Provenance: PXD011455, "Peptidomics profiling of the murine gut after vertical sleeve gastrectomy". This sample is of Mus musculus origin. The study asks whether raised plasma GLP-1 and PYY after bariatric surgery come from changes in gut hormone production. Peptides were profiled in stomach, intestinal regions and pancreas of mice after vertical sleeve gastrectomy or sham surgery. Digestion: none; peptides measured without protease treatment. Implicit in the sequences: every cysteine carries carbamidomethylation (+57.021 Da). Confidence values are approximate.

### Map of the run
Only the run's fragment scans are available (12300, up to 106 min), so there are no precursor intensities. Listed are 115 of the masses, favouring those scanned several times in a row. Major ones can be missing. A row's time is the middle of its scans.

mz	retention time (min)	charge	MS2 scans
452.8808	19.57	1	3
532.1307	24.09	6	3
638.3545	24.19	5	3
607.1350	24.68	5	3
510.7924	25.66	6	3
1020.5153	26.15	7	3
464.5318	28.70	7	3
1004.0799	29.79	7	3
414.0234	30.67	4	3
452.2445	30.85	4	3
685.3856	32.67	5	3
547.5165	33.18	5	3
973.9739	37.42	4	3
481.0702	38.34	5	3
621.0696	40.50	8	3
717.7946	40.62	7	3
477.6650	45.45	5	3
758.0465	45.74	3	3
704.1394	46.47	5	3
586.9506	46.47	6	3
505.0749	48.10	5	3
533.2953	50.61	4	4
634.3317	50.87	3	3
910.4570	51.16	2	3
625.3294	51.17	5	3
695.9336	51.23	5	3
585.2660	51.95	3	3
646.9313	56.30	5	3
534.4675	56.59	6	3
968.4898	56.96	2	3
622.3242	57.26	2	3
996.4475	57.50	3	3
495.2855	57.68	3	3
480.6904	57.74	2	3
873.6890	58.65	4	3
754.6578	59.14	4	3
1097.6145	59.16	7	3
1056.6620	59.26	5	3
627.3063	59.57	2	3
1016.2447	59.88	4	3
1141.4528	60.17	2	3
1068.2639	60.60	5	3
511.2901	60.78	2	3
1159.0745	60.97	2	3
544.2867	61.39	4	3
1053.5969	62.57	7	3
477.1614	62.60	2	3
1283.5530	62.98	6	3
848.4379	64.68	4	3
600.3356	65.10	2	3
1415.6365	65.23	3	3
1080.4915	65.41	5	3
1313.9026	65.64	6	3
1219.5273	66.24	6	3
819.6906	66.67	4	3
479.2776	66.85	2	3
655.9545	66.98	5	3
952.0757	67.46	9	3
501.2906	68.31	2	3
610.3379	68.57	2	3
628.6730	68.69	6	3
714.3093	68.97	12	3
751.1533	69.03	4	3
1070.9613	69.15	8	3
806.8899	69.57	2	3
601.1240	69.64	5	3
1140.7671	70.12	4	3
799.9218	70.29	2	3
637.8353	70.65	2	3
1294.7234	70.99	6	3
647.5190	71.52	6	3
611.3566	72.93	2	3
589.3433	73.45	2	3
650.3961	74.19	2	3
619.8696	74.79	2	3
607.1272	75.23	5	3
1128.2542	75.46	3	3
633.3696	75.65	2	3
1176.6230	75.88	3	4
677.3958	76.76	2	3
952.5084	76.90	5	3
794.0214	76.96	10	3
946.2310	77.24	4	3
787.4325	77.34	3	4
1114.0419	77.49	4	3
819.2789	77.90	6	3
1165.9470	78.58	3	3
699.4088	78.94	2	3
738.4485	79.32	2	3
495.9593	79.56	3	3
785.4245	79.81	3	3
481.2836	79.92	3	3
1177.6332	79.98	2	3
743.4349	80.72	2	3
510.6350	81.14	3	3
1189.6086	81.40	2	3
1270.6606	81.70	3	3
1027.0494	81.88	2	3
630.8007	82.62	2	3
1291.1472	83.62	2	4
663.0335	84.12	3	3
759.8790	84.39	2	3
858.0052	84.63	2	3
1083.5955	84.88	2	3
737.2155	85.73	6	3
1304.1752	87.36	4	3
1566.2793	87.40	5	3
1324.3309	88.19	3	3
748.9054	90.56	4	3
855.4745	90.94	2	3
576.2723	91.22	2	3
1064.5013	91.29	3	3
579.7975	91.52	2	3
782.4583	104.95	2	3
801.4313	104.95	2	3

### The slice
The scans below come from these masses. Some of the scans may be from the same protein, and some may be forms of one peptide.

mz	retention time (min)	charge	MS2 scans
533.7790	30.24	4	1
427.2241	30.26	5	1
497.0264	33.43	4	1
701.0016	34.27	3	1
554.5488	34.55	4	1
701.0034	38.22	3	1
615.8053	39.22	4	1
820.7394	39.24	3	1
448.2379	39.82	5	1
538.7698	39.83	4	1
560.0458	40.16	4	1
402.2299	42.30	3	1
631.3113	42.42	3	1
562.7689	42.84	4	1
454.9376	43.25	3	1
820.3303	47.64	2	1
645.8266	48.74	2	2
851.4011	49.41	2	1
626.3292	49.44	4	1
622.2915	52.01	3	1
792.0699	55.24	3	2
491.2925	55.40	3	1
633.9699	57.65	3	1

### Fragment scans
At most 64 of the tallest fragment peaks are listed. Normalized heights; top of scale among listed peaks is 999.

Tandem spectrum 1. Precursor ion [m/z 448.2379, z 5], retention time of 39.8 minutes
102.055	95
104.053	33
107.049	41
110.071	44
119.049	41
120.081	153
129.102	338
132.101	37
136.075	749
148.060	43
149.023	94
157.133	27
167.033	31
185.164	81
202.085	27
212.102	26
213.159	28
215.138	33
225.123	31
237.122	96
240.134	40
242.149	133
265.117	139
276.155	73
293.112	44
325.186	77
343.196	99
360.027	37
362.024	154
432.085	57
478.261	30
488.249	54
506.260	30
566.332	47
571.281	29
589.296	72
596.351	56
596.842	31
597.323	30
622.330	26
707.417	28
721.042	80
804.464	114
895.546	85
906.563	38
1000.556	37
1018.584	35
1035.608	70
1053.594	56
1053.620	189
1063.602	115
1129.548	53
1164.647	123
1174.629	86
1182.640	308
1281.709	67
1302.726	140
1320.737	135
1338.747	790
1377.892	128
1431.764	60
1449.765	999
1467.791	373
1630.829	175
Top hit: IQTYTYEGVEAKRFFKKE
Reliability: 0.99
Other candidates: none in contention
Source protein: Fatty acid-binding protein, intestinal (Fabp2, P55050)
Fragment assignments:
| m/z | ion |
|---|---|
| 102.055 | imm. E |
| 120.081 | imm. F |
| 136.075 | imm. Y |
| 148.060 | y1+ |
| 225.123 | b2-NH3+ |
| 237.122 | TY-CO internal |
| 242.149 | b2+ |
| 265.117 | TY internal |
| 276.155 | y2+ |
| 293.112 | YE internal |
| 325.186 | b3-H2O+ |
| 343.196 | b3+ |
| 478.261 | a4+ |
| 488.249 | b4-H2O+ |
| 506.260 | b4+ |
| 589.296 | b5-H2O+ |
| 1035.608 | y8-H2O+ |
| 1053.620 | y8+ |
| 1164.647 | y9-H2O+ |
| 1320.737 | y11-H2O+ |
| 1338.747 | y11+ |
| 1467.791 | y12+ |

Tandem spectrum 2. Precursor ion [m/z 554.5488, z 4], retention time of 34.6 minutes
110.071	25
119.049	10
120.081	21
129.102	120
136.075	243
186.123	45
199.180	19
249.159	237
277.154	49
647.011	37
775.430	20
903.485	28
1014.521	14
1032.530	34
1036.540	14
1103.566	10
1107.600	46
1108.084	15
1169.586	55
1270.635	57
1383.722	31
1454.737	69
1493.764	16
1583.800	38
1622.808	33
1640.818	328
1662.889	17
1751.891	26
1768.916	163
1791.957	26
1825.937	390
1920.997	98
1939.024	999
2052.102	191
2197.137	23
Top hit: YILGKGEALTHEQKERLTE
Reliability: 0.99
Other candidates: none in contention
Source protein: Odorant-binding protein 1b (Obp1b, A2AEP0)
Fragment assignments:
| m/z | ion |
|---|---|
| 110.071 | imm. H |
| 136.075 | imm. Y |
| 186.123 | GK internal |
| 249.159 | a2+ |
| 277.154 | b2+ |
| 647.011 | y17+++ |
| 775.430 | y6+ |
| 903.485 | y7+ |
| 1014.521 | y8-H2O+ |
| 1032.530 | y8+ |
| 1108.084 | precursor++ |
| 1169.586 | y9+ |
| 1270.635 | y10+ |
| 1383.722 | y11+ |
| 1583.800 | y13+ |
| 1622.808 | y14-H2O+ |
| 1640.818 | y14+ |
| 1751.891 | y15-NH3+ |
| 1768.916 | y15+ |
| 1825.937 | y16+ |
| 1920.997 | y17-H2O+ |
| 1939.024 | y17+ |
| 2052.102 | y18+ |

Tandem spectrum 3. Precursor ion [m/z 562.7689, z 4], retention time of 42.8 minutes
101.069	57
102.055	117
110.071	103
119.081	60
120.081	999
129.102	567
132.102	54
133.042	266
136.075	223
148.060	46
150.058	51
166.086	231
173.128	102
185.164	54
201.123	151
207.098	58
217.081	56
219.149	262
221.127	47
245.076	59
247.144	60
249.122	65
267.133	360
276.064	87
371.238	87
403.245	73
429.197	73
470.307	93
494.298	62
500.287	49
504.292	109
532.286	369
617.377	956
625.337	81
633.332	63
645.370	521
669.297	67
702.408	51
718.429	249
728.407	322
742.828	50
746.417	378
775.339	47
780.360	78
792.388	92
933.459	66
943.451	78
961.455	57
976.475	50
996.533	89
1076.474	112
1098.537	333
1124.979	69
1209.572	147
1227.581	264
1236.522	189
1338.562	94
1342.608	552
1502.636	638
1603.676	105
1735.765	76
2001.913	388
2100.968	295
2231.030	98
Top hit: FVREITCDEGCQKMKVTF
Reliability: 0.99
Other candidates: none in contention
Source protein: Odorant-binding protein 1b (Obp1b, A2AEP0)
Fragment assignments:
| m/z | ion |
|---|---|
| 101.069 | imm. Q |
| 102.055 | imm. E |
| 120.081 | imm. F |
| 133.042 | imm. C(cam) |
| 166.086 | y1+ |
| 173.128 | VT-CO internal |
| 201.123 | VT internal |
| 217.081 | DE-CO internal |
| 219.149 | a2+ |
| 245.076 | DE internal |
| 247.144 | b2+ |
| 249.122 | y2-H2O+ |
| 267.133 | y2+ |
| 276.064 | CD internal |
| 403.245 | b3+ |
| 494.298 | y4+ |
| 504.292 | a4+ |
| 532.286 | b4+ |
| 617.377 | a5+ |
| 625.337 | y5+ |
| 645.370 | b5+ |
| 728.407 | b6-H2O+ |
| 746.417 | b6+ |
| 1098.537 | y9+ |
| 1209.572 | y10-H2O+ |
| 1227.581 | y10+ |
| 1342.608 | y11+ |
| 1502.636 | y12+ |
| 1603.676 | y13+ |
| 2001.913 | y16+ |
| 2100.968 | y17+ |

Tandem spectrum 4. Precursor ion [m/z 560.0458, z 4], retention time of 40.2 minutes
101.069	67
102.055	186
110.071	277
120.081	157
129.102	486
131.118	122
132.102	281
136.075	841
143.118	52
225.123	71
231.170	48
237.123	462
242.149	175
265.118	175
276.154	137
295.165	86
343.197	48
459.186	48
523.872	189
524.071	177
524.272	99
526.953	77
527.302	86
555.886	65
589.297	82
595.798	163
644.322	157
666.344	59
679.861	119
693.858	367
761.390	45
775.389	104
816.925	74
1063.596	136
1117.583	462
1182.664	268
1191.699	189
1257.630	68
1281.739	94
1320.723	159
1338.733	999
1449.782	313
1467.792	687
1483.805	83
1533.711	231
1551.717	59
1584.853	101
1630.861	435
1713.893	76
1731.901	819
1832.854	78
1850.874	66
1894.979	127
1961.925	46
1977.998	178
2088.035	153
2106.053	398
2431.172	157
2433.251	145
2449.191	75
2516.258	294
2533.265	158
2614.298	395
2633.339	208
Same neutral mass as scan 1, in a different charge state and at about the same time. Shared peaks include scan 1's b2+, b3+, y2+, y11+ and y12+.
Top hit: IQTYTYEGVEAKRFFKKE
Reliability: 0.99
Other candidates: none in contention
Source protein: Fatty acid-binding protein, intestinal (Fabp2, P55050)
Fragment assignments:
| m/z | ion |
|---|---|
| 101.069 | imm. Q |
| 102.055 | imm. E |
| 120.081 | imm. F |
| 136.075 | imm. Y |
| 225.123 | b2-NH3+ |
| 237.123 | TY-CO internal |
| 242.149 | b2+ |
| 265.118 | TY internal |
| 276.154 | y2+ |
| 343.197 | b3+ |
| 589.297 | b5-H2O+ |
| 761.390 | b13-H2O++ |
| 1182.664 | y9+ |
| 1281.739 | y10+ |
| 1320.723 | y11-H2O+ |
| 1338.733 | y11+ |
| 1449.782 | y12-H2O+ |
| 1467.792 | y12+ |
| 1630.861 | y13+ |
| 1713.893 | y14-H2O+ |
| 1731.901 | y14+ |
| 1894.979 | y15+ |
| 1977.998 | y16-H2O+ |
| 2106.053 | y17-H2O+ |

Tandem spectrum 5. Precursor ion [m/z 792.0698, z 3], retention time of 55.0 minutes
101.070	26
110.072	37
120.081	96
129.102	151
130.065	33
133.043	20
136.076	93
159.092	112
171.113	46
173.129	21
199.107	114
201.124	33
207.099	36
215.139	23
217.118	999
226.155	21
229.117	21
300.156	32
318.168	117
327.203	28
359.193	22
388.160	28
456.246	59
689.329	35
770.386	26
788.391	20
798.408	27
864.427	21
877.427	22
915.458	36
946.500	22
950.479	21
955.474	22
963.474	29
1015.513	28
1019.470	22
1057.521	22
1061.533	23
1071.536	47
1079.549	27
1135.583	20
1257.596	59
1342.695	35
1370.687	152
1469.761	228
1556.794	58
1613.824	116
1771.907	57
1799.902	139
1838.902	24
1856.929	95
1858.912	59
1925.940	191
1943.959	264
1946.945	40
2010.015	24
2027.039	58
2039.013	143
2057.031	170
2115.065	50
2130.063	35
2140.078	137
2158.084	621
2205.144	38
Top hit: PTKEPKLDSTCLVSGWGSITPT
Reliability: 0.98
Other candidates: none in contention
Source protein: Kallikrein 1-related peptidase b16 (Klk1b16, P04071)
Fragment assignments:
| m/z | ion |
|---|---|
| 133.043 | imm. C(cam) |
| 159.092 | imm. W |
| 171.113 | a2+ |
| 173.129 | SI-CO internal |
| 199.107 | b2+ |
| 201.124 | SI internal |
| 215.139 | IT internal |
| 217.118 | y2+ |
| 226.155 | PK internal |
| 229.117 | LD internal |
| 300.156 | y3-H2O+ |
| 318.168 | y3+ |
| 327.203 | b3+ |
| 359.193 | TKE internal |
| 388.160 | SGWG internal |
| 456.246 | b4+ |
| 770.386 | b14-NH3++ |
| 798.408 | b15-H2O++ |
| 963.474 | b18-H2O++ |
| 1015.513 | y19-H2O++ |
| 1079.549 | b20++ |
| 1257.596 | b11+ |
| 1342.695 | a12+ |
| 1370.687 | b12+ |
| 1469.761 | b13+ |
| 1556.794 | b14+ |
| 1613.824 | b15+ |
| 1771.907 | a16+ |
| 1799.902 | b16+ |
| 1838.902 | b17-H2O+ |
| 1856.929 | b17+ |
| 1925.940 | b18-H2O+ |
| 1943.959 | b18+ |
| 2039.013 | b19-H2O+ |
| 2057.031 | b19+ |
| 2140.078 | b20-H2O+ |
| 2158.084 | b20+ |

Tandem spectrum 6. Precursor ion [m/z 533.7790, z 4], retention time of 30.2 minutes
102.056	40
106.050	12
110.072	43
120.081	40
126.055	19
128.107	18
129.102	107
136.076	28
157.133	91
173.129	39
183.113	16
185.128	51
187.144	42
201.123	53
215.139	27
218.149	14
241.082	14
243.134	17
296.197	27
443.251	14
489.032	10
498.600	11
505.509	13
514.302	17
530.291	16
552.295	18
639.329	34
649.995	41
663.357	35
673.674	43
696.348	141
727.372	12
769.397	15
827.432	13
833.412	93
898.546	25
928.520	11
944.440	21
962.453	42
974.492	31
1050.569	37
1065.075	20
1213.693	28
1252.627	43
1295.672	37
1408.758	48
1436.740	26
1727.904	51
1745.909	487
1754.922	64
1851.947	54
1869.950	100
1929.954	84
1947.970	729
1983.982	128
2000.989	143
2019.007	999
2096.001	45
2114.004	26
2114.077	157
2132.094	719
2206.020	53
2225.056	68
Top hit: LASDKREKIEEHGSMRVF
Reliability: 0.99
Other candidates: none in contention
Source protein: Major urinary protein 4 (Mup4, P11590)
Fragment assignments:
| m/z | ion |
|---|---|
| 102.056 | imm. E |
| 110.072 | imm. H |
| 120.081 | imm. F |
| 157.133 | a2+ |
| 185.128 | b2+ |
| 215.139 | IE-CO internal |
| 243.134 | IE internal |
| 498.600 | b13+++ |
| 505.509 | y17++++ |
| 552.295 | y4+ |
| 639.329 | y5+ |
| 649.995 | y16+++ |
| 673.674 | y17+++ |
| 696.348 | y6+ |
| 833.412 | y7+ |
| 928.520 | b8+ |
| 944.440 | y8-H2O+ |
| 962.453 | y8+ |
| 974.492 | y16++ |
| 1408.758 | a12+ |
| 1436.740 | b12+ |
| 1727.904 | y14-H2O+ |
| 1745.909 | y14+ |
| 1929.954 | y16-H2O+ |
| 1947.970 | y16+ |
| 2000.989 | y17-H2O+ |
| 2019.007 | y17+ |
| 2132.094 | precursor+ |

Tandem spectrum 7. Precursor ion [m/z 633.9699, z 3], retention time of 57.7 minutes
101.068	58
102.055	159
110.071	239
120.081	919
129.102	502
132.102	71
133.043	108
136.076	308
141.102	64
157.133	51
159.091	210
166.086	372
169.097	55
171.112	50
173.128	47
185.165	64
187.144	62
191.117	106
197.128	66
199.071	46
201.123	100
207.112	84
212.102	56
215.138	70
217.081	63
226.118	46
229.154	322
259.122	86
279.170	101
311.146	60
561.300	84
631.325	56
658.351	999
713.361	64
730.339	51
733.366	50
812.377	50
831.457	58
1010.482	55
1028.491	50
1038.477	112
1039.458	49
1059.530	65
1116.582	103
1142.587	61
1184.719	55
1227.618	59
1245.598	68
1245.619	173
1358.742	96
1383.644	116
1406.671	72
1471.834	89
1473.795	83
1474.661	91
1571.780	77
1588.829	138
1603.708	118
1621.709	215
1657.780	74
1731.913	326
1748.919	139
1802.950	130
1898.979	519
Top hit: AFKFHTVIDGECSEIF
Reliability: 0.90
Other candidates: none in contention
Source protein: Major urinary protein 4 (Mup4, P11590)
Fragment assignments:
| m/z | ion |
|---|---|
| 102.055 | imm. E |
| 110.071 | imm. H |
| 120.081 | imm. F |
| 133.043 | imm. C(cam) |
| 166.086 | y1+ |
| 191.117 | a2+ |
| 279.170 | y2+ |
| 631.325 | b5+ |
| 831.457 | b7+ |
| 1116.582 | b10+ |
| 1227.618 | b11-H2O+ |
| 1245.619 | b11+ |
| 1474.661 | b13-H2O+ |
| 1603.708 | b14-H2O+ |
| 1621.709 | b14+ |

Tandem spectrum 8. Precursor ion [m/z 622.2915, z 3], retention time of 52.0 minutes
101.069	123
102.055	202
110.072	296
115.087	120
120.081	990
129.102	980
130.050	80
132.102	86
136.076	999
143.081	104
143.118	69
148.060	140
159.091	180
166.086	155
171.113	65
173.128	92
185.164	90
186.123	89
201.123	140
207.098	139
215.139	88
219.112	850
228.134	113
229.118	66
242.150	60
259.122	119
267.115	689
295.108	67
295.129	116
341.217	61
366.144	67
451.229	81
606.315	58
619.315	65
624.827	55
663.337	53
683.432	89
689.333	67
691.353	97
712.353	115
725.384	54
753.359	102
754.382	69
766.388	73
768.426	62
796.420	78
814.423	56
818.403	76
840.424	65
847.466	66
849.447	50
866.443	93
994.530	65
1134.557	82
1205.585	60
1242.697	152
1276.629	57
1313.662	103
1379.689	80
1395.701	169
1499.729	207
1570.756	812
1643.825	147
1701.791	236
Top hit: YMAADGDFKIKCVAFE
Reliability: 0.99
Other candidates: none in contention
Source protein: Galectin-1 (Lgals1, P16045)
Fragment assignments:
| m/z | ion |
|---|---|
| 102.055 | imm. E |
| 115.087 | AA-CO internal |
| 120.081 | imm. F |
| 130.050 | y1-H2O+ |
| 136.076 | imm. Y |
| 143.081 | AA internal |
| 143.118 | VA-CO internal |
| 148.060 | y1+ |
| 171.113 | VA internal |
| 219.112 | AF internal |
| 267.115 | a2+ |
| 295.108 | b2+ |
| 295.129 | y2+ |
| 366.144 | b3+ |
| 753.359 | y6+ |
| 866.443 | y7+ |
| 994.530 | y8+ |
| 1313.662 | y11+ |
| 1499.729 | b13+ |
| 1570.756 | b14+ |
| 1701.791 | y15+ |

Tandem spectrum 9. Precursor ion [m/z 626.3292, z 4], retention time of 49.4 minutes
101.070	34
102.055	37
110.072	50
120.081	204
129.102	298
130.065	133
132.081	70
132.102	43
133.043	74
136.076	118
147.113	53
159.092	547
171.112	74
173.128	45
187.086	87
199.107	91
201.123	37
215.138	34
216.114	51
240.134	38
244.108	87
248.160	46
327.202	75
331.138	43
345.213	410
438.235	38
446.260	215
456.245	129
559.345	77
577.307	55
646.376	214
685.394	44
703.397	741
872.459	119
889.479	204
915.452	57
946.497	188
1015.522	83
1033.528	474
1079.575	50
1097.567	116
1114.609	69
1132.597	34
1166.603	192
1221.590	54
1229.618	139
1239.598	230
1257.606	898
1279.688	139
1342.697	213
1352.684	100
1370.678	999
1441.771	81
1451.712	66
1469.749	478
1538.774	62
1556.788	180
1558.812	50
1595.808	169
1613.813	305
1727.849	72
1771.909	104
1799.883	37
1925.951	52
Relative to scan 5, the neutral mass is about 128.10 Da heavier. Shared peaks include scan 5's b2+, b3+, b4+, b11+, b14+, b15+ and b16+. Moved by the same mass: scan 5's y2+ to 345.213 (y3+ here), y3+ to 446.260 (y4+ here).
Top hit: PTKEPKLDSTCLVSGWGSITPTK
Reliability: 0.95
Other candidates: none in contention
Source protein: Kallikrein 1-related peptidase b16 (Klk1b16, P04071)
Fragment assignments:
| m/z | ion |
|---|---|
| 102.055 | imm. E |
| 129.102 | y1-H2O+ |
| 133.043 | imm. C(cam) |
| 147.113 | y1+ |
| 159.092 | imm. W |
| 171.112 | a2+ |
| 173.128 | SI-CO internal |
| 199.107 | b2+ |
| 201.123 | SI internal |
| 215.138 | IT internal |
| 216.114 | GW-CO internal |
| 244.108 | GW internal |
| 248.160 | y2+ |
| 327.202 | b3+ |
| 331.138 | SGW internal |
| 345.213 | y3+ |
| 438.235 | b4-H2O+ |
| 446.260 | y4+ |
| 456.245 | b4+ |
| 559.345 | y5+ |
| 646.376 | y6+ |
| 703.397 | y7+ |
| 889.479 | y8+ |
| 946.497 | y9+ |
| 1015.522 | y10-H2O+ |
| 1033.528 | y10+ |
| 1079.575 | b10-H2O+ |
| 1132.597 | y11+ |
| 1229.618 | a11+ |
| 1239.598 | b11-H2O+ |
| 1257.606 | b11+ |
| 1352.684 | b12-H2O+ |
| 1538.774 | b14-H2O+ |
| 1556.788 | b14+ |
| 1595.808 | b15-H2O+ |
| 1613.813 | b15+ |
| 1771.909 | a16+ |
| 1799.883 | b16+ |
| 1925.951 | b18-H2O+ |

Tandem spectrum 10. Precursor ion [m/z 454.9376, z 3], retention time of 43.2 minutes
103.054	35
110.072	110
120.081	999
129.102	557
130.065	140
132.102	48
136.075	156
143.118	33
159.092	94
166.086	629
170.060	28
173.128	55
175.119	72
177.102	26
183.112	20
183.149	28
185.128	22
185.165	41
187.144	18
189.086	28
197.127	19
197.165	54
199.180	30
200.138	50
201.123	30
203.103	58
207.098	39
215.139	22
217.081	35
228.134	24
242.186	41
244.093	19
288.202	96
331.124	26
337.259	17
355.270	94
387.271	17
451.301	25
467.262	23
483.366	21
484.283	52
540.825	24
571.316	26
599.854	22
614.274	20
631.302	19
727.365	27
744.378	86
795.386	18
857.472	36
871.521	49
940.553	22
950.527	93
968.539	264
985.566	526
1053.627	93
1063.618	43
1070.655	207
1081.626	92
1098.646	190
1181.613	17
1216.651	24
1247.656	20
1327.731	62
Top hit: KLLKATSENLVF
Reliability: 0.99
Other candidates: none in contention
Source protein: Odorant-binding protein 1b (Obp1b, A2AEP0)
Fragment assignments:
| m/z | ion |
|---|---|
| 120.081 | imm. F |
| 166.086 | y1+ |
| 189.086 | TS internal |
| 200.138 | KA internal |
| 217.081 | SE internal |
| 228.134 | NL internal |
| 242.186 | b2+ |
| 244.093 | EN internal |
| 331.124 | SEN internal |
| 337.259 | b3-H2O+ |
| 355.270 | b3+ |
| 483.366 | b4+ |
| 484.283 | b9-H2O++ |
| 540.825 | b10-H2O++ |
| 871.521 | b8+ |
| 968.539 | b9-NH3+ |
| 985.566 | b9+ |
| 1070.655 | a10+ |
| 1081.626 | b10-NH3+ |
| 1098.646 | b10+ |

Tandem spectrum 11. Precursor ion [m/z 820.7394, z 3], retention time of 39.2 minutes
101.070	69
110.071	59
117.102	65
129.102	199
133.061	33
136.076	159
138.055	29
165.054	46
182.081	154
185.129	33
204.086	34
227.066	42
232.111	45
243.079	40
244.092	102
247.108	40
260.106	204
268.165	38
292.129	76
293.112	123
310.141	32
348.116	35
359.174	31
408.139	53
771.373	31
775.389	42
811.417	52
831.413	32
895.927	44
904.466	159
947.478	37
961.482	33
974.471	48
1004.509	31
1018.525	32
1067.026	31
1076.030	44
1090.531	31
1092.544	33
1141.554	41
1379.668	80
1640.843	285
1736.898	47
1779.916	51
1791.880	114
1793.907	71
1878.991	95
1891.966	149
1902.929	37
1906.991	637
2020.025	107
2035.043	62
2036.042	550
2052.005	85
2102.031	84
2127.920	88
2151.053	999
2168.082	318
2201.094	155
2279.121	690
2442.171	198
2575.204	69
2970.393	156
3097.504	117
Top hit: VCVTCSKKLAGQRFTAVEDQY
Reliability: 0.90
Other candidates: none in contention
Source protein: Four and a half LIM domains protein 1 (Fhl1, P97447)
Fragment assignments:
| m/z | ion |
|---|---|
| 101.070 | imm. Q |
| 136.076 | imm. Y |
| 182.081 | y1+ |
| 185.129 | LA internal |
| 232.111 | a2+ |
| 244.092 | DQ internal |
| 260.106 | b2+ |
| 292.129 | y2-H2O+ |
| 293.112 | y2-NH3+ |
| 310.141 | y2+ |
| 359.174 | b3+ |
| 408.139 | y3-NH3+ |
| 904.466 | b16++ |
| 1018.525 | b18++ |
| 1067.026 | b19-H2O++ |
| 1076.030 | b19++ |
| 1092.544 | y19-NH3++ |
| 1736.898 | b15+ |
| 1878.991 | a17+ |
| 1906.991 | b17+ |
| 2036.042 | b18+ |
| 2102.031 | y18+ |
| 2151.053 | b19+ |
| 2201.094 | y19+ |
| 2279.121 | b20+ |

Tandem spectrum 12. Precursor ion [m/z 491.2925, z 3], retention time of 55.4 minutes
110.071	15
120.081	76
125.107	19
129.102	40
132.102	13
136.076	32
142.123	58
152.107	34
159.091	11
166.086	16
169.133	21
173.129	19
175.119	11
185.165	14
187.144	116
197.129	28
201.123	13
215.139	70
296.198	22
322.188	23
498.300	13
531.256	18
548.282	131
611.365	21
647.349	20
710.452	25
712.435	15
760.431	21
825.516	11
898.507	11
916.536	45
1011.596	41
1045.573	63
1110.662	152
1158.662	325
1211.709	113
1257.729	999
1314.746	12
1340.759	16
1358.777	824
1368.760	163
Top hit: LTVLERIVPERF
Reliability: 0.99
Other candidates: none in contention
Source protein: Estradiol 17-beta-dehydrogenase 11 (Hsd17b11, Q9EQ06)
Fragment assignments:
| m/z | ion |
|---|---|
| 120.081 | imm. F |
| 166.086 | y1+ |
| 173.129 | TV-CO internal |
| 187.144 | a2+ |
| 197.129 | b2-H2O+ |
| 201.123 | TV internal |
| 215.139 | b2+ |
| 296.198 | b3-H2O+ |
| 322.188 | y2+ |
| 498.300 | VLER internal |
| 531.256 | y4-NH3+ |
| 548.282 | y4+ |
| 647.349 | y5+ |
| 712.435 | b6+ |
| 760.431 | y6+ |
| 825.516 | b7+ |
| 916.536 | y7+ |
| 1045.573 | y8+ |
| 1158.662 | y9+ |
| 1257.729 | y10+ |
| 1340.759 | y11-H2O+ |
| 1358.777 | y11+ |

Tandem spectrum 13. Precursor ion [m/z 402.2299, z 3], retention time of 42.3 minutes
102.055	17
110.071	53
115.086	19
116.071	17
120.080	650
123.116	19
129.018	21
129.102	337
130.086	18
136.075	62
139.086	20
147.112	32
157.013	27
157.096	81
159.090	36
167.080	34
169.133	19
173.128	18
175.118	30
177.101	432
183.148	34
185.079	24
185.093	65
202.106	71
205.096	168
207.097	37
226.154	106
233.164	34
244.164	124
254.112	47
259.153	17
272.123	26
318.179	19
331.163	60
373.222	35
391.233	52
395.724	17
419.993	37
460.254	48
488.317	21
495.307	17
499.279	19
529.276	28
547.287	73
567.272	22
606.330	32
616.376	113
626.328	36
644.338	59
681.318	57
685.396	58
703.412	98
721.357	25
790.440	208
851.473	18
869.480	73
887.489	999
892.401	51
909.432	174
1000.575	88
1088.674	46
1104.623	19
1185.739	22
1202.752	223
Top hit: GFIPSSPKFPK
Reliability: 0.99
Other candidates: none in contention
Source protein: Proline rich, lacrimal 1 (Prol1, E9PYQ4)
Fragment assignments:
| m/z | ion |
|---|---|
| 120.080 | imm. F |
| 129.102 | y1-H2O+ |
| 130.086 | y1-NH3+ |
| 147.112 | y1+ |
| 157.096 | PS-CO internal |
| 167.080 | PS-H2O internal |
| 177.101 | a2+ |
| 185.093 | PS internal |
| 205.096 | b2+ |
| 226.154 | y2-H2O+ |
| 244.164 | y2+ |
| 254.112 | PSS-H2O internal |
| 272.123 | PSS internal |
| 318.179 | b3+ |
| 373.222 | y3-H2O+ |
| 391.233 | y3+ |
| 395.724 | y7++ |
| 460.254 | SPKF internal |
| 616.376 | y5+ |
| 644.338 | PSSPKF internal |
| 685.396 | y6-H2O+ |
| 703.412 | y6+ |
| 790.440 | y7+ |
| 869.480 | y8-H2O+ |
| 887.489 | y8+ |
| 1000.575 | y9+ |

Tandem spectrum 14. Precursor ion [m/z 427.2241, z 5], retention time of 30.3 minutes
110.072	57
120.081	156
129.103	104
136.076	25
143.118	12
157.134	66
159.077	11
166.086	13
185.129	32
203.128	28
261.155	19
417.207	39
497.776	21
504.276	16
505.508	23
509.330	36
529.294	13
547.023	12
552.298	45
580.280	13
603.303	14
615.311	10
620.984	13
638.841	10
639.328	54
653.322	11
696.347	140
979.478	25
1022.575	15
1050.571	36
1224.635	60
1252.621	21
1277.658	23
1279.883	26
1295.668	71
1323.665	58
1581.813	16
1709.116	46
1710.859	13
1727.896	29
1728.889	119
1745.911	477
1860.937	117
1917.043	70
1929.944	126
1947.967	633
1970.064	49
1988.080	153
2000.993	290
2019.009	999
Same neutral mass as scan 6, in a different charge state and at about the same time. Recurring here: scan 6's b2+, y4+, y5+, y6+, y14+, y16+ and y17+.
Top hit: LASDKREKIEEHGSMRVF
Reliability: 0.99
Other candidates: none in contention
Source protein: Major urinary protein 4 (Mup4, P11590)
Fragment assignments:
| m/z | ion |
|---|---|
| 110.072 | imm. H |
| 120.081 | imm. F |
| 157.134 | a2+ |
| 159.077 | AS internal |
| 166.086 | y1+ |
| 185.129 | b2+ |
| 417.207 | y7++ |
| 552.298 | y4+ |
| 620.984 | y15+++ |
| 639.328 | y5+ |
| 696.347 | y6+ |
| 1727.896 | y14-H2O+ |
| 1728.889 | y14-NH3+ |
| 1745.911 | y14+ |
| 1860.937 | y15+ |
| 1929.944 | y16-H2O+ |
| 1947.967 | y16+ |
| 2000.993 | y17-H2O+ |
| 2019.009 | y17+ |

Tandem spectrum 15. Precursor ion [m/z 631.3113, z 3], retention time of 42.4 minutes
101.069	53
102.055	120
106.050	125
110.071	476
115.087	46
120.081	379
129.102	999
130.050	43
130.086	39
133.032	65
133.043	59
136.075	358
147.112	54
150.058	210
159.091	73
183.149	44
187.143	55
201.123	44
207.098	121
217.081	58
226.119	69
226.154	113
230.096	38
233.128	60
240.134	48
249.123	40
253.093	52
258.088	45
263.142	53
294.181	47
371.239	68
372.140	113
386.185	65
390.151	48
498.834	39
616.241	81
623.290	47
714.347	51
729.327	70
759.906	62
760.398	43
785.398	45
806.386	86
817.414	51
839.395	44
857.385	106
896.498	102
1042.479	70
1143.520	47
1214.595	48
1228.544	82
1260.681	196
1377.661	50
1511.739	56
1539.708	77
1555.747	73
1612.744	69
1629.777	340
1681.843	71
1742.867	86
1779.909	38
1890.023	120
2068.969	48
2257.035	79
Top hit: HDHPELQGQWKTTAIM
Reliability: 0.99
Other candidates: none in contention
Source protein: Odorant-binding protein 1b (Obp1b, A2AEP0)
Fragment assignments:
| m/z | ion |
|---|---|
| 102.055 | imm. E |
| 110.071 | imm. H |
| 150.058 | y1+ |
| 159.091 | imm. W |
| 253.093 | b2+ |
| 263.142 | y2+ |
| 372.140 | b3-H2O+ |
| 390.151 | b3+ |
| 616.241 | b5+ |
| 729.327 | b6+ |
| 806.386 | b14-H2O++ |
| 857.385 | b7+ |
| 1042.479 | b9+ |
| 1228.544 | b10+ |
| 1612.744 | b14-NH3+ |
| 1629.777 | b14+ |
| 1742.867 | b15+ |

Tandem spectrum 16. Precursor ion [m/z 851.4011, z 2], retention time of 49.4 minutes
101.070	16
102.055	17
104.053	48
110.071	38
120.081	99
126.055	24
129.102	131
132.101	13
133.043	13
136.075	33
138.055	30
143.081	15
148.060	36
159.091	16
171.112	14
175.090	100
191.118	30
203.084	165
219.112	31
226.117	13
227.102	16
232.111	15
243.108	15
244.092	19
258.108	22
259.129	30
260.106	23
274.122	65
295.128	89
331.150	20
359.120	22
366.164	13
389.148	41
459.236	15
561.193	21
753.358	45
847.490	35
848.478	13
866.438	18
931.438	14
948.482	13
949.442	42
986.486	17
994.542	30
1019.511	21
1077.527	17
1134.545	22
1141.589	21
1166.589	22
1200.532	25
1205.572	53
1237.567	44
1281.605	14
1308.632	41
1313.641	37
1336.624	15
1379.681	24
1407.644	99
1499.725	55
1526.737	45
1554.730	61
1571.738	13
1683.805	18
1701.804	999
Compared with scan 8, the neutral mass is about 163.07 Da lighter. The peaks in common include that scan's y1+, y2+, y6+, y7+, y8+ and y11+. Moved by the same mass: scan 8's b3+ to 203.084 (b2+ here).
Top hit: MAADGDFKIKCVAFE
Reliability: 0.99
Other candidates: none in contention
Source protein: Galectin-1 (Lgals1, P16045)
Fragment assignments:
| m/z | ion |
|---|---|
| 102.055 | imm. E |
| 104.053 | imm. M |
| 120.081 | imm. F |
| 133.043 | imm. C(cam) |
| 148.060 | y1+ |
| 175.090 | a2+ |
| 203.084 | b2+ |
| 244.092 | ADG internal |
| 258.108 | AAD internal |
| 274.122 | b3+ |
| 295.128 | y2+ |
| 359.120 | ADGD internal |
| 366.164 | y3+ |
| 389.148 | b4+ |
| 459.236 | KCVA internal |
| 561.193 | b6+ |
| 753.358 | y6+ |
| 866.438 | y7+ |
| 931.438 | b9-H2O+ |
| 949.442 | b9+ |
| 994.542 | y8+ |
| 1077.527 | b10+ |
| 1141.589 | y9+ |
| 1237.567 | b11+ |
| 1308.632 | a12+ |
| 1313.641 | y11+ |
| 1336.624 | b12+ |
| 1499.725 | y13+ |
| 1526.737 | a14+ |
| 1554.730 | b14+ |
| 1701.804 | precursor+ |

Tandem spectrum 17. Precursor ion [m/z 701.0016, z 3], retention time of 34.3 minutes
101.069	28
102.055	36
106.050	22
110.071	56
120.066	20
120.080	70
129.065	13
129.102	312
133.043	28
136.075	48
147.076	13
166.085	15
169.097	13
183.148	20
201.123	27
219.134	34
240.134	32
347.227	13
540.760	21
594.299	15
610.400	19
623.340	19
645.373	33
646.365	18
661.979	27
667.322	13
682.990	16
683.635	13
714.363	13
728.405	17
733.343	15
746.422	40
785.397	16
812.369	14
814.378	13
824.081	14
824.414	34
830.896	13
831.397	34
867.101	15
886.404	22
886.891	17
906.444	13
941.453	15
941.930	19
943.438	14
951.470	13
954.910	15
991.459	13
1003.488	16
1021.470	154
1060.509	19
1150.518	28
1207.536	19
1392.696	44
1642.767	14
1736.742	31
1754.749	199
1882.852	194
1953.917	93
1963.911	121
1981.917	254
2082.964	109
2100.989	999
Compared with scan 3, the neutral mass is about 147.06 Da lighter. Recurring here: scan 3's b5+ and b6+. Shifted by that mass: scan 3's y2+ to 120.066 (y1+ here), y4+ to 347.227 (y3+ here), y9+ to 951.470 (y8+ here), y17+ to 1953.917 (y16+ here).
Top hit: FVREITCDEGCQKMKVT
Reliability: 0.99
Other candidates: none in contention
Source protein: Odorant-binding protein 1b (Obp1b, A2AEP0)
Fragment assignments:
| m/z | ion |
|---|---|
| 101.069 | imm. Q |
| 102.055 | y1-H2O+ |
| 120.066 | y1+ |
| 120.080 | imm. F |
| 133.043 | imm. C(cam) |
| 201.123 | y2-H2O+ |
| 219.134 | y2+ |
| 347.227 | y3+ |
| 540.760 | y9++ |
| 645.373 | b5+ |
| 728.405 | b6-H2O+ |
| 746.422 | b6+ |
| 812.369 | b13++ |
| 906.444 | b7+ |
| 941.930 | b15++ |
| 951.470 | y8+ |
| 991.459 | b16++ |
| 1021.470 | b8+ |
| 1150.518 | b9+ |
| 1207.536 | b10+ |
| 1736.742 | b14-H2O+ |
| 1754.749 | b14+ |
| 1882.852 | b15+ |
| 1953.917 | y16+ |
| 1963.911 | b16-H2O+ |
| 1981.917 | b16+ |
| 2100.989 | precursor+ |

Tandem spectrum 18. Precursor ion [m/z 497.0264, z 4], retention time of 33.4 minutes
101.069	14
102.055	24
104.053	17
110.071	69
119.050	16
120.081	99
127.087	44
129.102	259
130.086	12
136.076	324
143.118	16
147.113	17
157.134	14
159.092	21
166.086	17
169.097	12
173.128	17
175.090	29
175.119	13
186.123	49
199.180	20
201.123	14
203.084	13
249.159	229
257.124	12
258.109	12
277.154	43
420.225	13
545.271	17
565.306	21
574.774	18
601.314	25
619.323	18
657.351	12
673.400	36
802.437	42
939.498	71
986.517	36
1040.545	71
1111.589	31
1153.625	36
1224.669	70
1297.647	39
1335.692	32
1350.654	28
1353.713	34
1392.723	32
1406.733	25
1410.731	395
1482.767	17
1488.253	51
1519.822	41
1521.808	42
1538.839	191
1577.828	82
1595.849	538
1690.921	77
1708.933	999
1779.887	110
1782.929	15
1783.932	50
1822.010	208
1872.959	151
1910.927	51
Compared with scan 2, this peptide measures about 230.09 Da lighter. Shared peaks include that scan's b2+. Moved by the same mass: scan 2's y7+ to 673.400 (y5+ here), y8+ to 802.437 (y6+ here), y9+ to 939.498 (y7+ here), y10+ to 1040.545 (y8+ here), y11+ to 1153.625 (y9+ here).
Top hit: YILGKGEALTHEQKERL
Reliability: 0.99
Other candidates: none in contention
Source protein: Odorant-binding protein 1b (Obp1b, A2AEP0)
Fragment assignments:
| m/z | ion |
|---|---|
| 101.069 | imm. Q |
| 102.055 | imm. E |
| 110.071 | imm. H |
| 136.076 | imm. Y |
| 186.123 | GK internal |
| 249.159 | a2+ |
| 258.109 | EQ internal |
| 277.154 | b2+ |
| 673.400 | y5+ |
| 802.437 | y6+ |
| 939.498 | y7+ |
| 1040.545 | y8+ |
| 1153.625 | y9+ |
| 1224.669 | y10+ |
| 1335.692 | y11-H2O+ |
| 1353.713 | y11+ |
| 1392.723 | y12-H2O+ |
| 1410.731 | y12+ |
| 1521.808 | y13-NH3+ |
| 1538.839 | y13+ |
| 1577.828 | y14-H2O+ |
| 1595.849 | y14+ |
| 1690.921 | y15-H2O+ |
| 1708.933 | y15+ |
| 1822.010 | y16+ |

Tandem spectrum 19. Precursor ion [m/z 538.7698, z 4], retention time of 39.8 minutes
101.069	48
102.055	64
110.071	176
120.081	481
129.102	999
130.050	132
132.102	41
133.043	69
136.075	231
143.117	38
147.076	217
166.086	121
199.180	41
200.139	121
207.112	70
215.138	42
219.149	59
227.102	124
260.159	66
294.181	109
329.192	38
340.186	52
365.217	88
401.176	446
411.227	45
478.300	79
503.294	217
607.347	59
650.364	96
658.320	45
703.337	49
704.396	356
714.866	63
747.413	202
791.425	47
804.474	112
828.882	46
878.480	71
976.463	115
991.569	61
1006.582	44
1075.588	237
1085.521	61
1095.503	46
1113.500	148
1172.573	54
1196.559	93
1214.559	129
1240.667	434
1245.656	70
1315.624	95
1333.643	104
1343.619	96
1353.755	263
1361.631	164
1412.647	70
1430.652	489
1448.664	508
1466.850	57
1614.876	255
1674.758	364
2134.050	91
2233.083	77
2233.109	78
Top hit: REDYKFHHTFSPEIAKF
Reliability: 0.99
Other candidates: none in contention
Source protein: Protein disulfide-isomerase A4 (Pdia4, P08003)
Fragment assignments:
| m/z | ion |
|---|---|
| 102.055 | imm. E |
| 110.071 | imm. H |
| 120.081 | imm. F |
| 136.075 | imm. Y |
| 166.086 | y1+ |
| 200.139 | AK internal |
| 227.102 | PE internal |
| 294.181 | y2+ |
| 340.186 | PEI internal |
| 365.217 | y3+ |
| 401.176 | b3+ |
| 478.300 | y4+ |
| 607.347 | y5+ |
| 704.396 | y6+ |
| 791.425 | y7+ |
| 828.882 | b13-H2O++ |
| 976.463 | b7+ |
| 1095.503 | b8-H2O+ |
| 1196.559 | b9-H2O+ |
| 1214.559 | b9+ |
| 1333.643 | a10+ |
| 1343.619 | b10-H2O+ |
| 1361.631 | b10+ |
| 1430.652 | b11-H2O+ |
| 1448.664 | b11+ |
| 1674.758 | b13+ |

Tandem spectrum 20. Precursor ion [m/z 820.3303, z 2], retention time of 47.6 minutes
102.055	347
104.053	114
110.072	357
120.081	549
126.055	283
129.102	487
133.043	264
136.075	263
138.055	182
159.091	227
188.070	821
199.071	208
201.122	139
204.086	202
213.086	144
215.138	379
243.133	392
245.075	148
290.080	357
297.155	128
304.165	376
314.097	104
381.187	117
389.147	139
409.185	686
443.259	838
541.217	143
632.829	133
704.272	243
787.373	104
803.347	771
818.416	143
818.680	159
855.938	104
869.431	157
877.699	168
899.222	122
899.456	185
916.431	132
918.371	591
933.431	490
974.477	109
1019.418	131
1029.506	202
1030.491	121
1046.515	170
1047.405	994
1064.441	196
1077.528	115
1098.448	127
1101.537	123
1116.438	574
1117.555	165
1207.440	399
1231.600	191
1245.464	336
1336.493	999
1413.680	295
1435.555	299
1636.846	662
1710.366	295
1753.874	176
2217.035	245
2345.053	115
Top hit: TAAHCYVDECEVW
Reliability: 0.99
Other candidates: none in contention
Source protein: Kallikrein 1-related peptidase b16 (Klk1b16, P04071)
Fragment assignments:
| m/z | ion |
|---|---|
| 102.055 | imm. E |
| 110.072 | imm. H |
| 133.043 | imm. C(cam) |
| 136.075 | imm. Y |
| 159.091 | imm. W |
| 304.165 | y2+ |
| 381.187 | b4+ |
| 389.147 | CEV internal |
| 541.217 | b5+ |
| 704.272 | b6+ |
| 803.347 | b7+ |
| 918.371 | b8+ |
| 1019.418 | a9+ |
| 1047.405 | b9+ |
| 1207.440 | b10+ |
| 1336.493 | b11+ |
| 1435.555 | b12+ |

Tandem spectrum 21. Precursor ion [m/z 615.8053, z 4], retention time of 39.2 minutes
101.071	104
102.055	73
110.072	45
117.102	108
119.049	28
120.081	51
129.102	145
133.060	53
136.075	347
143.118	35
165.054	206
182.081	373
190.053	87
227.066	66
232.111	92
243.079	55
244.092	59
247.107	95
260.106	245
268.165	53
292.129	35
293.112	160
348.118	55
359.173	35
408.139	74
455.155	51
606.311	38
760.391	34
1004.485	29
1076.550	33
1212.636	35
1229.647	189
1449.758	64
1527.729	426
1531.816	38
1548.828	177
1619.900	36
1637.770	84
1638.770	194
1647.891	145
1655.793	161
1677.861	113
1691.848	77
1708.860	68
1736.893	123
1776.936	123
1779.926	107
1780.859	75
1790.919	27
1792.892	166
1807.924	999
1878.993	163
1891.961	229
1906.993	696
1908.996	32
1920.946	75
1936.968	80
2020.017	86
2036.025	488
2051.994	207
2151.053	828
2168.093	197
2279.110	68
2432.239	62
Same neutral mass as scan 11, in a different charge state and at about the same time. The peaks in common include scan 11's b2+, b3+, b15+, b17+, b18+, b19+, b20+ and y1+.
Top hit: VCVTCSKKLAGQRFTAVEDQY
Reliability: 0.90
Other candidates: none in contention
Source protein: Four and a half LIM domains protein 1 (Fhl1, P97447)
Fragment assignments:
| m/z | ion |
|---|---|
| 101.071 | imm. Q |
| 102.055 | imm. E |
| 120.081 | imm. F |
| 136.075 | imm. Y |
| 182.081 | y1+ |
| 232.111 | a2+ |
| 244.092 | DQ internal |
| 260.106 | b2+ |
| 292.129 | y2-H2O+ |
| 293.112 | y2-NH3+ |
| 359.173 | b3+ |
| 408.139 | y3-NH3+ |
| 760.391 | b20+++ |
| 1076.550 | b9+ |
| 1736.893 | b15+ |
| 1779.926 | a16+ |
| 1790.919 | b16-NH3+ |
| 1807.924 | b16+ |
| 1878.993 | a17+ |
| 1906.993 | b17+ |
| 2036.025 | b18+ |
| 2151.053 | b19+ |
| 2279.110 | b20+ |

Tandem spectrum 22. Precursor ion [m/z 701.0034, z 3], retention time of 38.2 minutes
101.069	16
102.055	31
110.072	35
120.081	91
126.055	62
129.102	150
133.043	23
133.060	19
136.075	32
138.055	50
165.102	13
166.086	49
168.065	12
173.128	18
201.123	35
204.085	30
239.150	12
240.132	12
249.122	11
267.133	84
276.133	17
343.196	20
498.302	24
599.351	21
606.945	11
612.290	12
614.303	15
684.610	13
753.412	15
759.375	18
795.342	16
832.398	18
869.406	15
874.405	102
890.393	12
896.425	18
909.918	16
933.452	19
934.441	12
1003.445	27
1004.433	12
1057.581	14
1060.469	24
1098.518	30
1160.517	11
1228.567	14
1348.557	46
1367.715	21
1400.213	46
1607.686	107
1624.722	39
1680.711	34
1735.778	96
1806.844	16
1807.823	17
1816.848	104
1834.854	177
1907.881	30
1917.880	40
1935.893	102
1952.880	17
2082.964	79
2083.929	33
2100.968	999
Relative to scan 3, this peptide measures about 147.06 Da lighter. Recurring here: scan 3's y1+ and y2+. Moved by the same mass: that scan's b5+ to 498.302 (b4+ here), b6+ to 599.351 (b5+ here).
Top hit: VREITCDEGCQKMKVTF
Reliability: 0.99
Other candidates: none in contention
Source protein: Odorant-binding protein 1b (Obp1b, A2AEP0)
Fragment assignments:
| m/z | ion |
|---|---|
| 101.069 | imm. Q |
| 102.055 | imm. E |
| 120.081 | b2-NH3++ |
| 133.043 | imm. C(cam) |
| 166.086 | y1+ |
| 239.150 | b2-NH3+ |
| 249.122 | y2-H2O+ |
| 267.133 | y2+ |
| 498.302 | b4+ |
| 599.351 | b5+ |
| 614.303 | y10++ |
| 759.375 | b6+ |
| 795.342 | b13-H2O++ |
| 874.405 | b7+ |
| 1003.445 | b8+ |
| 1060.469 | b9+ |
| 1348.557 | b11+ |
| 1607.686 | b13+ |
| 1735.778 | b14+ |
| 1816.848 | b15-H2O+ |
| 1834.854 | b15+ |
| 1917.880 | b16-H2O+ |
| 1935.893 | b16+ |
| 2100.968 | precursor+ |

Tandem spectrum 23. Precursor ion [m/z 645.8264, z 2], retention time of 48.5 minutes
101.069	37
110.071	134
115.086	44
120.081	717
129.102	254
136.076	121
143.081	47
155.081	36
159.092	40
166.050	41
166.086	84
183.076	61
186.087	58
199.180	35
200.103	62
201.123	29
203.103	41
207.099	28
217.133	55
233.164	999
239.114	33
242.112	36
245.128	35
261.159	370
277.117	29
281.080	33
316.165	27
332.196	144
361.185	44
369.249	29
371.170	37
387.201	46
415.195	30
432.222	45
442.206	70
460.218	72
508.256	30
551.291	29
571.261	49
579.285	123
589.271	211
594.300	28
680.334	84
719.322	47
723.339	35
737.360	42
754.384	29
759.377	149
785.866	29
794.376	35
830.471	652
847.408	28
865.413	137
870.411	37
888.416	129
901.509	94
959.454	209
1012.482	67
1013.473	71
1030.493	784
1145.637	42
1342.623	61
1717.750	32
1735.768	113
Top hit: FIAAEGIHTGQF
Reliability: 0.99
Other candidates: none in contention
Source protein: Large ribosomal subunit protein uL2 (Rpl8, P62918)
Fragment assignments:
| m/z | ion |
|---|---|
| 101.069 | imm. Q |
| 110.071 | imm. H |
| 115.086 | AA-CO internal |
| 120.081 | imm. F |
| 143.081 | AA internal |
| 166.086 | y1+ |
| 186.087 | GQ internal |
| 233.164 | a2+ |
| 239.114 | HT internal |
| 261.159 | b2+ |
| 277.117 | y2-NH3+ |
| 332.196 | b3+ |
| 571.261 | y5-H2O+ |
| 589.271 | y5+ |
| 759.377 | y7+ |
| 870.411 | y8-H2O+ |
| 888.416 | y8+ |
| 959.454 | y9+ |
| 1012.482 | y10-H2O+ |
| 1013.473 | y10-NH3+ |
| 1030.493 | y10+ |

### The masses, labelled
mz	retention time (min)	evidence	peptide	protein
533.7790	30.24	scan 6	LASDKREKIEEHGSMRVF	Mup4
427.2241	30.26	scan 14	LASDKREKIEEHGSMRVF	Mup4
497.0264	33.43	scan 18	YILGKGEALTHEQKERL	Obp1b
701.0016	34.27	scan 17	FVREITCDEGCQKMKVT	Obp1b
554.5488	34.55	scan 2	YILGKGEALTHEQKERLTE	Obp1b
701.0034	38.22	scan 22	VREITCDEGCQKMKVTF	Obp1b
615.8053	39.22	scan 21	VCVTCSKKLAGQRFTAVEDQY	Fhl1
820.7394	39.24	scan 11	VCVTCSKKLAGQRFTAVEDQY	Fhl1
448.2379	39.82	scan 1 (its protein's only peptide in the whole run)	IQTYTYEGVEAKRFFKKE	Fabp2 (rests on one peptide)
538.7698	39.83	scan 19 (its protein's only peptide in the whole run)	REDYKFHHTFSPEIAKF	Pdia4 (rests on one peptide)
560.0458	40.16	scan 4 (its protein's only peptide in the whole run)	IQTYTYEGVEAKRFFKKE	Fabp2 (rests on one peptide)
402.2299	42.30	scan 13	GFIPSSPKFPK	Prol1
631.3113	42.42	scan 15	HDHPELQGQWKTTAIM	Obp1b
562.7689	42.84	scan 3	FVREITCDEGCQKMKVTF	Obp1b
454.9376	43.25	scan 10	KLLKATSENLVF	Obp1b
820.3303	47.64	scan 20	TAAHCYVDECEVW	Klk1b16
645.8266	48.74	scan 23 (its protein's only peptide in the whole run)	FIAAEGIHTGQF	Rpl8 (rests on one peptide)
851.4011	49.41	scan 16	MAADGDFKIKCVAFE	Lgals1
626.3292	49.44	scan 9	PTKEPKLDSTCLVSGWGSITPTK	Klk1b16
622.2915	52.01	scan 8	YMAADGDFKIKCVAFE	Lgals1
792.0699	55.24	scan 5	PTKEPKLDSTCLVSGWGSITPT	Klk1b16
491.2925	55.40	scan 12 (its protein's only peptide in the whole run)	LTVLERIVPERF	Hsd17b11 (rests on one peptide)
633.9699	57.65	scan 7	AFKFHTVIDGECSEIF	Mup4

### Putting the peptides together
- Scans 2, 3, 10, 15, 17, 18 and 22: 7 peptides of Odorant-binding protein 1b (Obp1b, A2AEP0). These scans cover residues 20-35, 51-68, 103-114 and 130-148 of its 171 residues.
- Scans 5, 9 and 20: 3 peptides of Kallikrein 1-related peptidase b16 (Klk1b16, P04071). These scans cover residues 62-74 and 142-164 of its 261 residues.
- Scans 6, 7 and 14: 2 peptides of Major urinary protein 4 (Mup4, P11590). These scans cover residues 40-57 and 69-84 of its 178 residues.
- Scans 8 and 16: 2 peptides of Galectin-1 (Lgals1, P16045). These scans cover residues 120-135 of its 135 residues.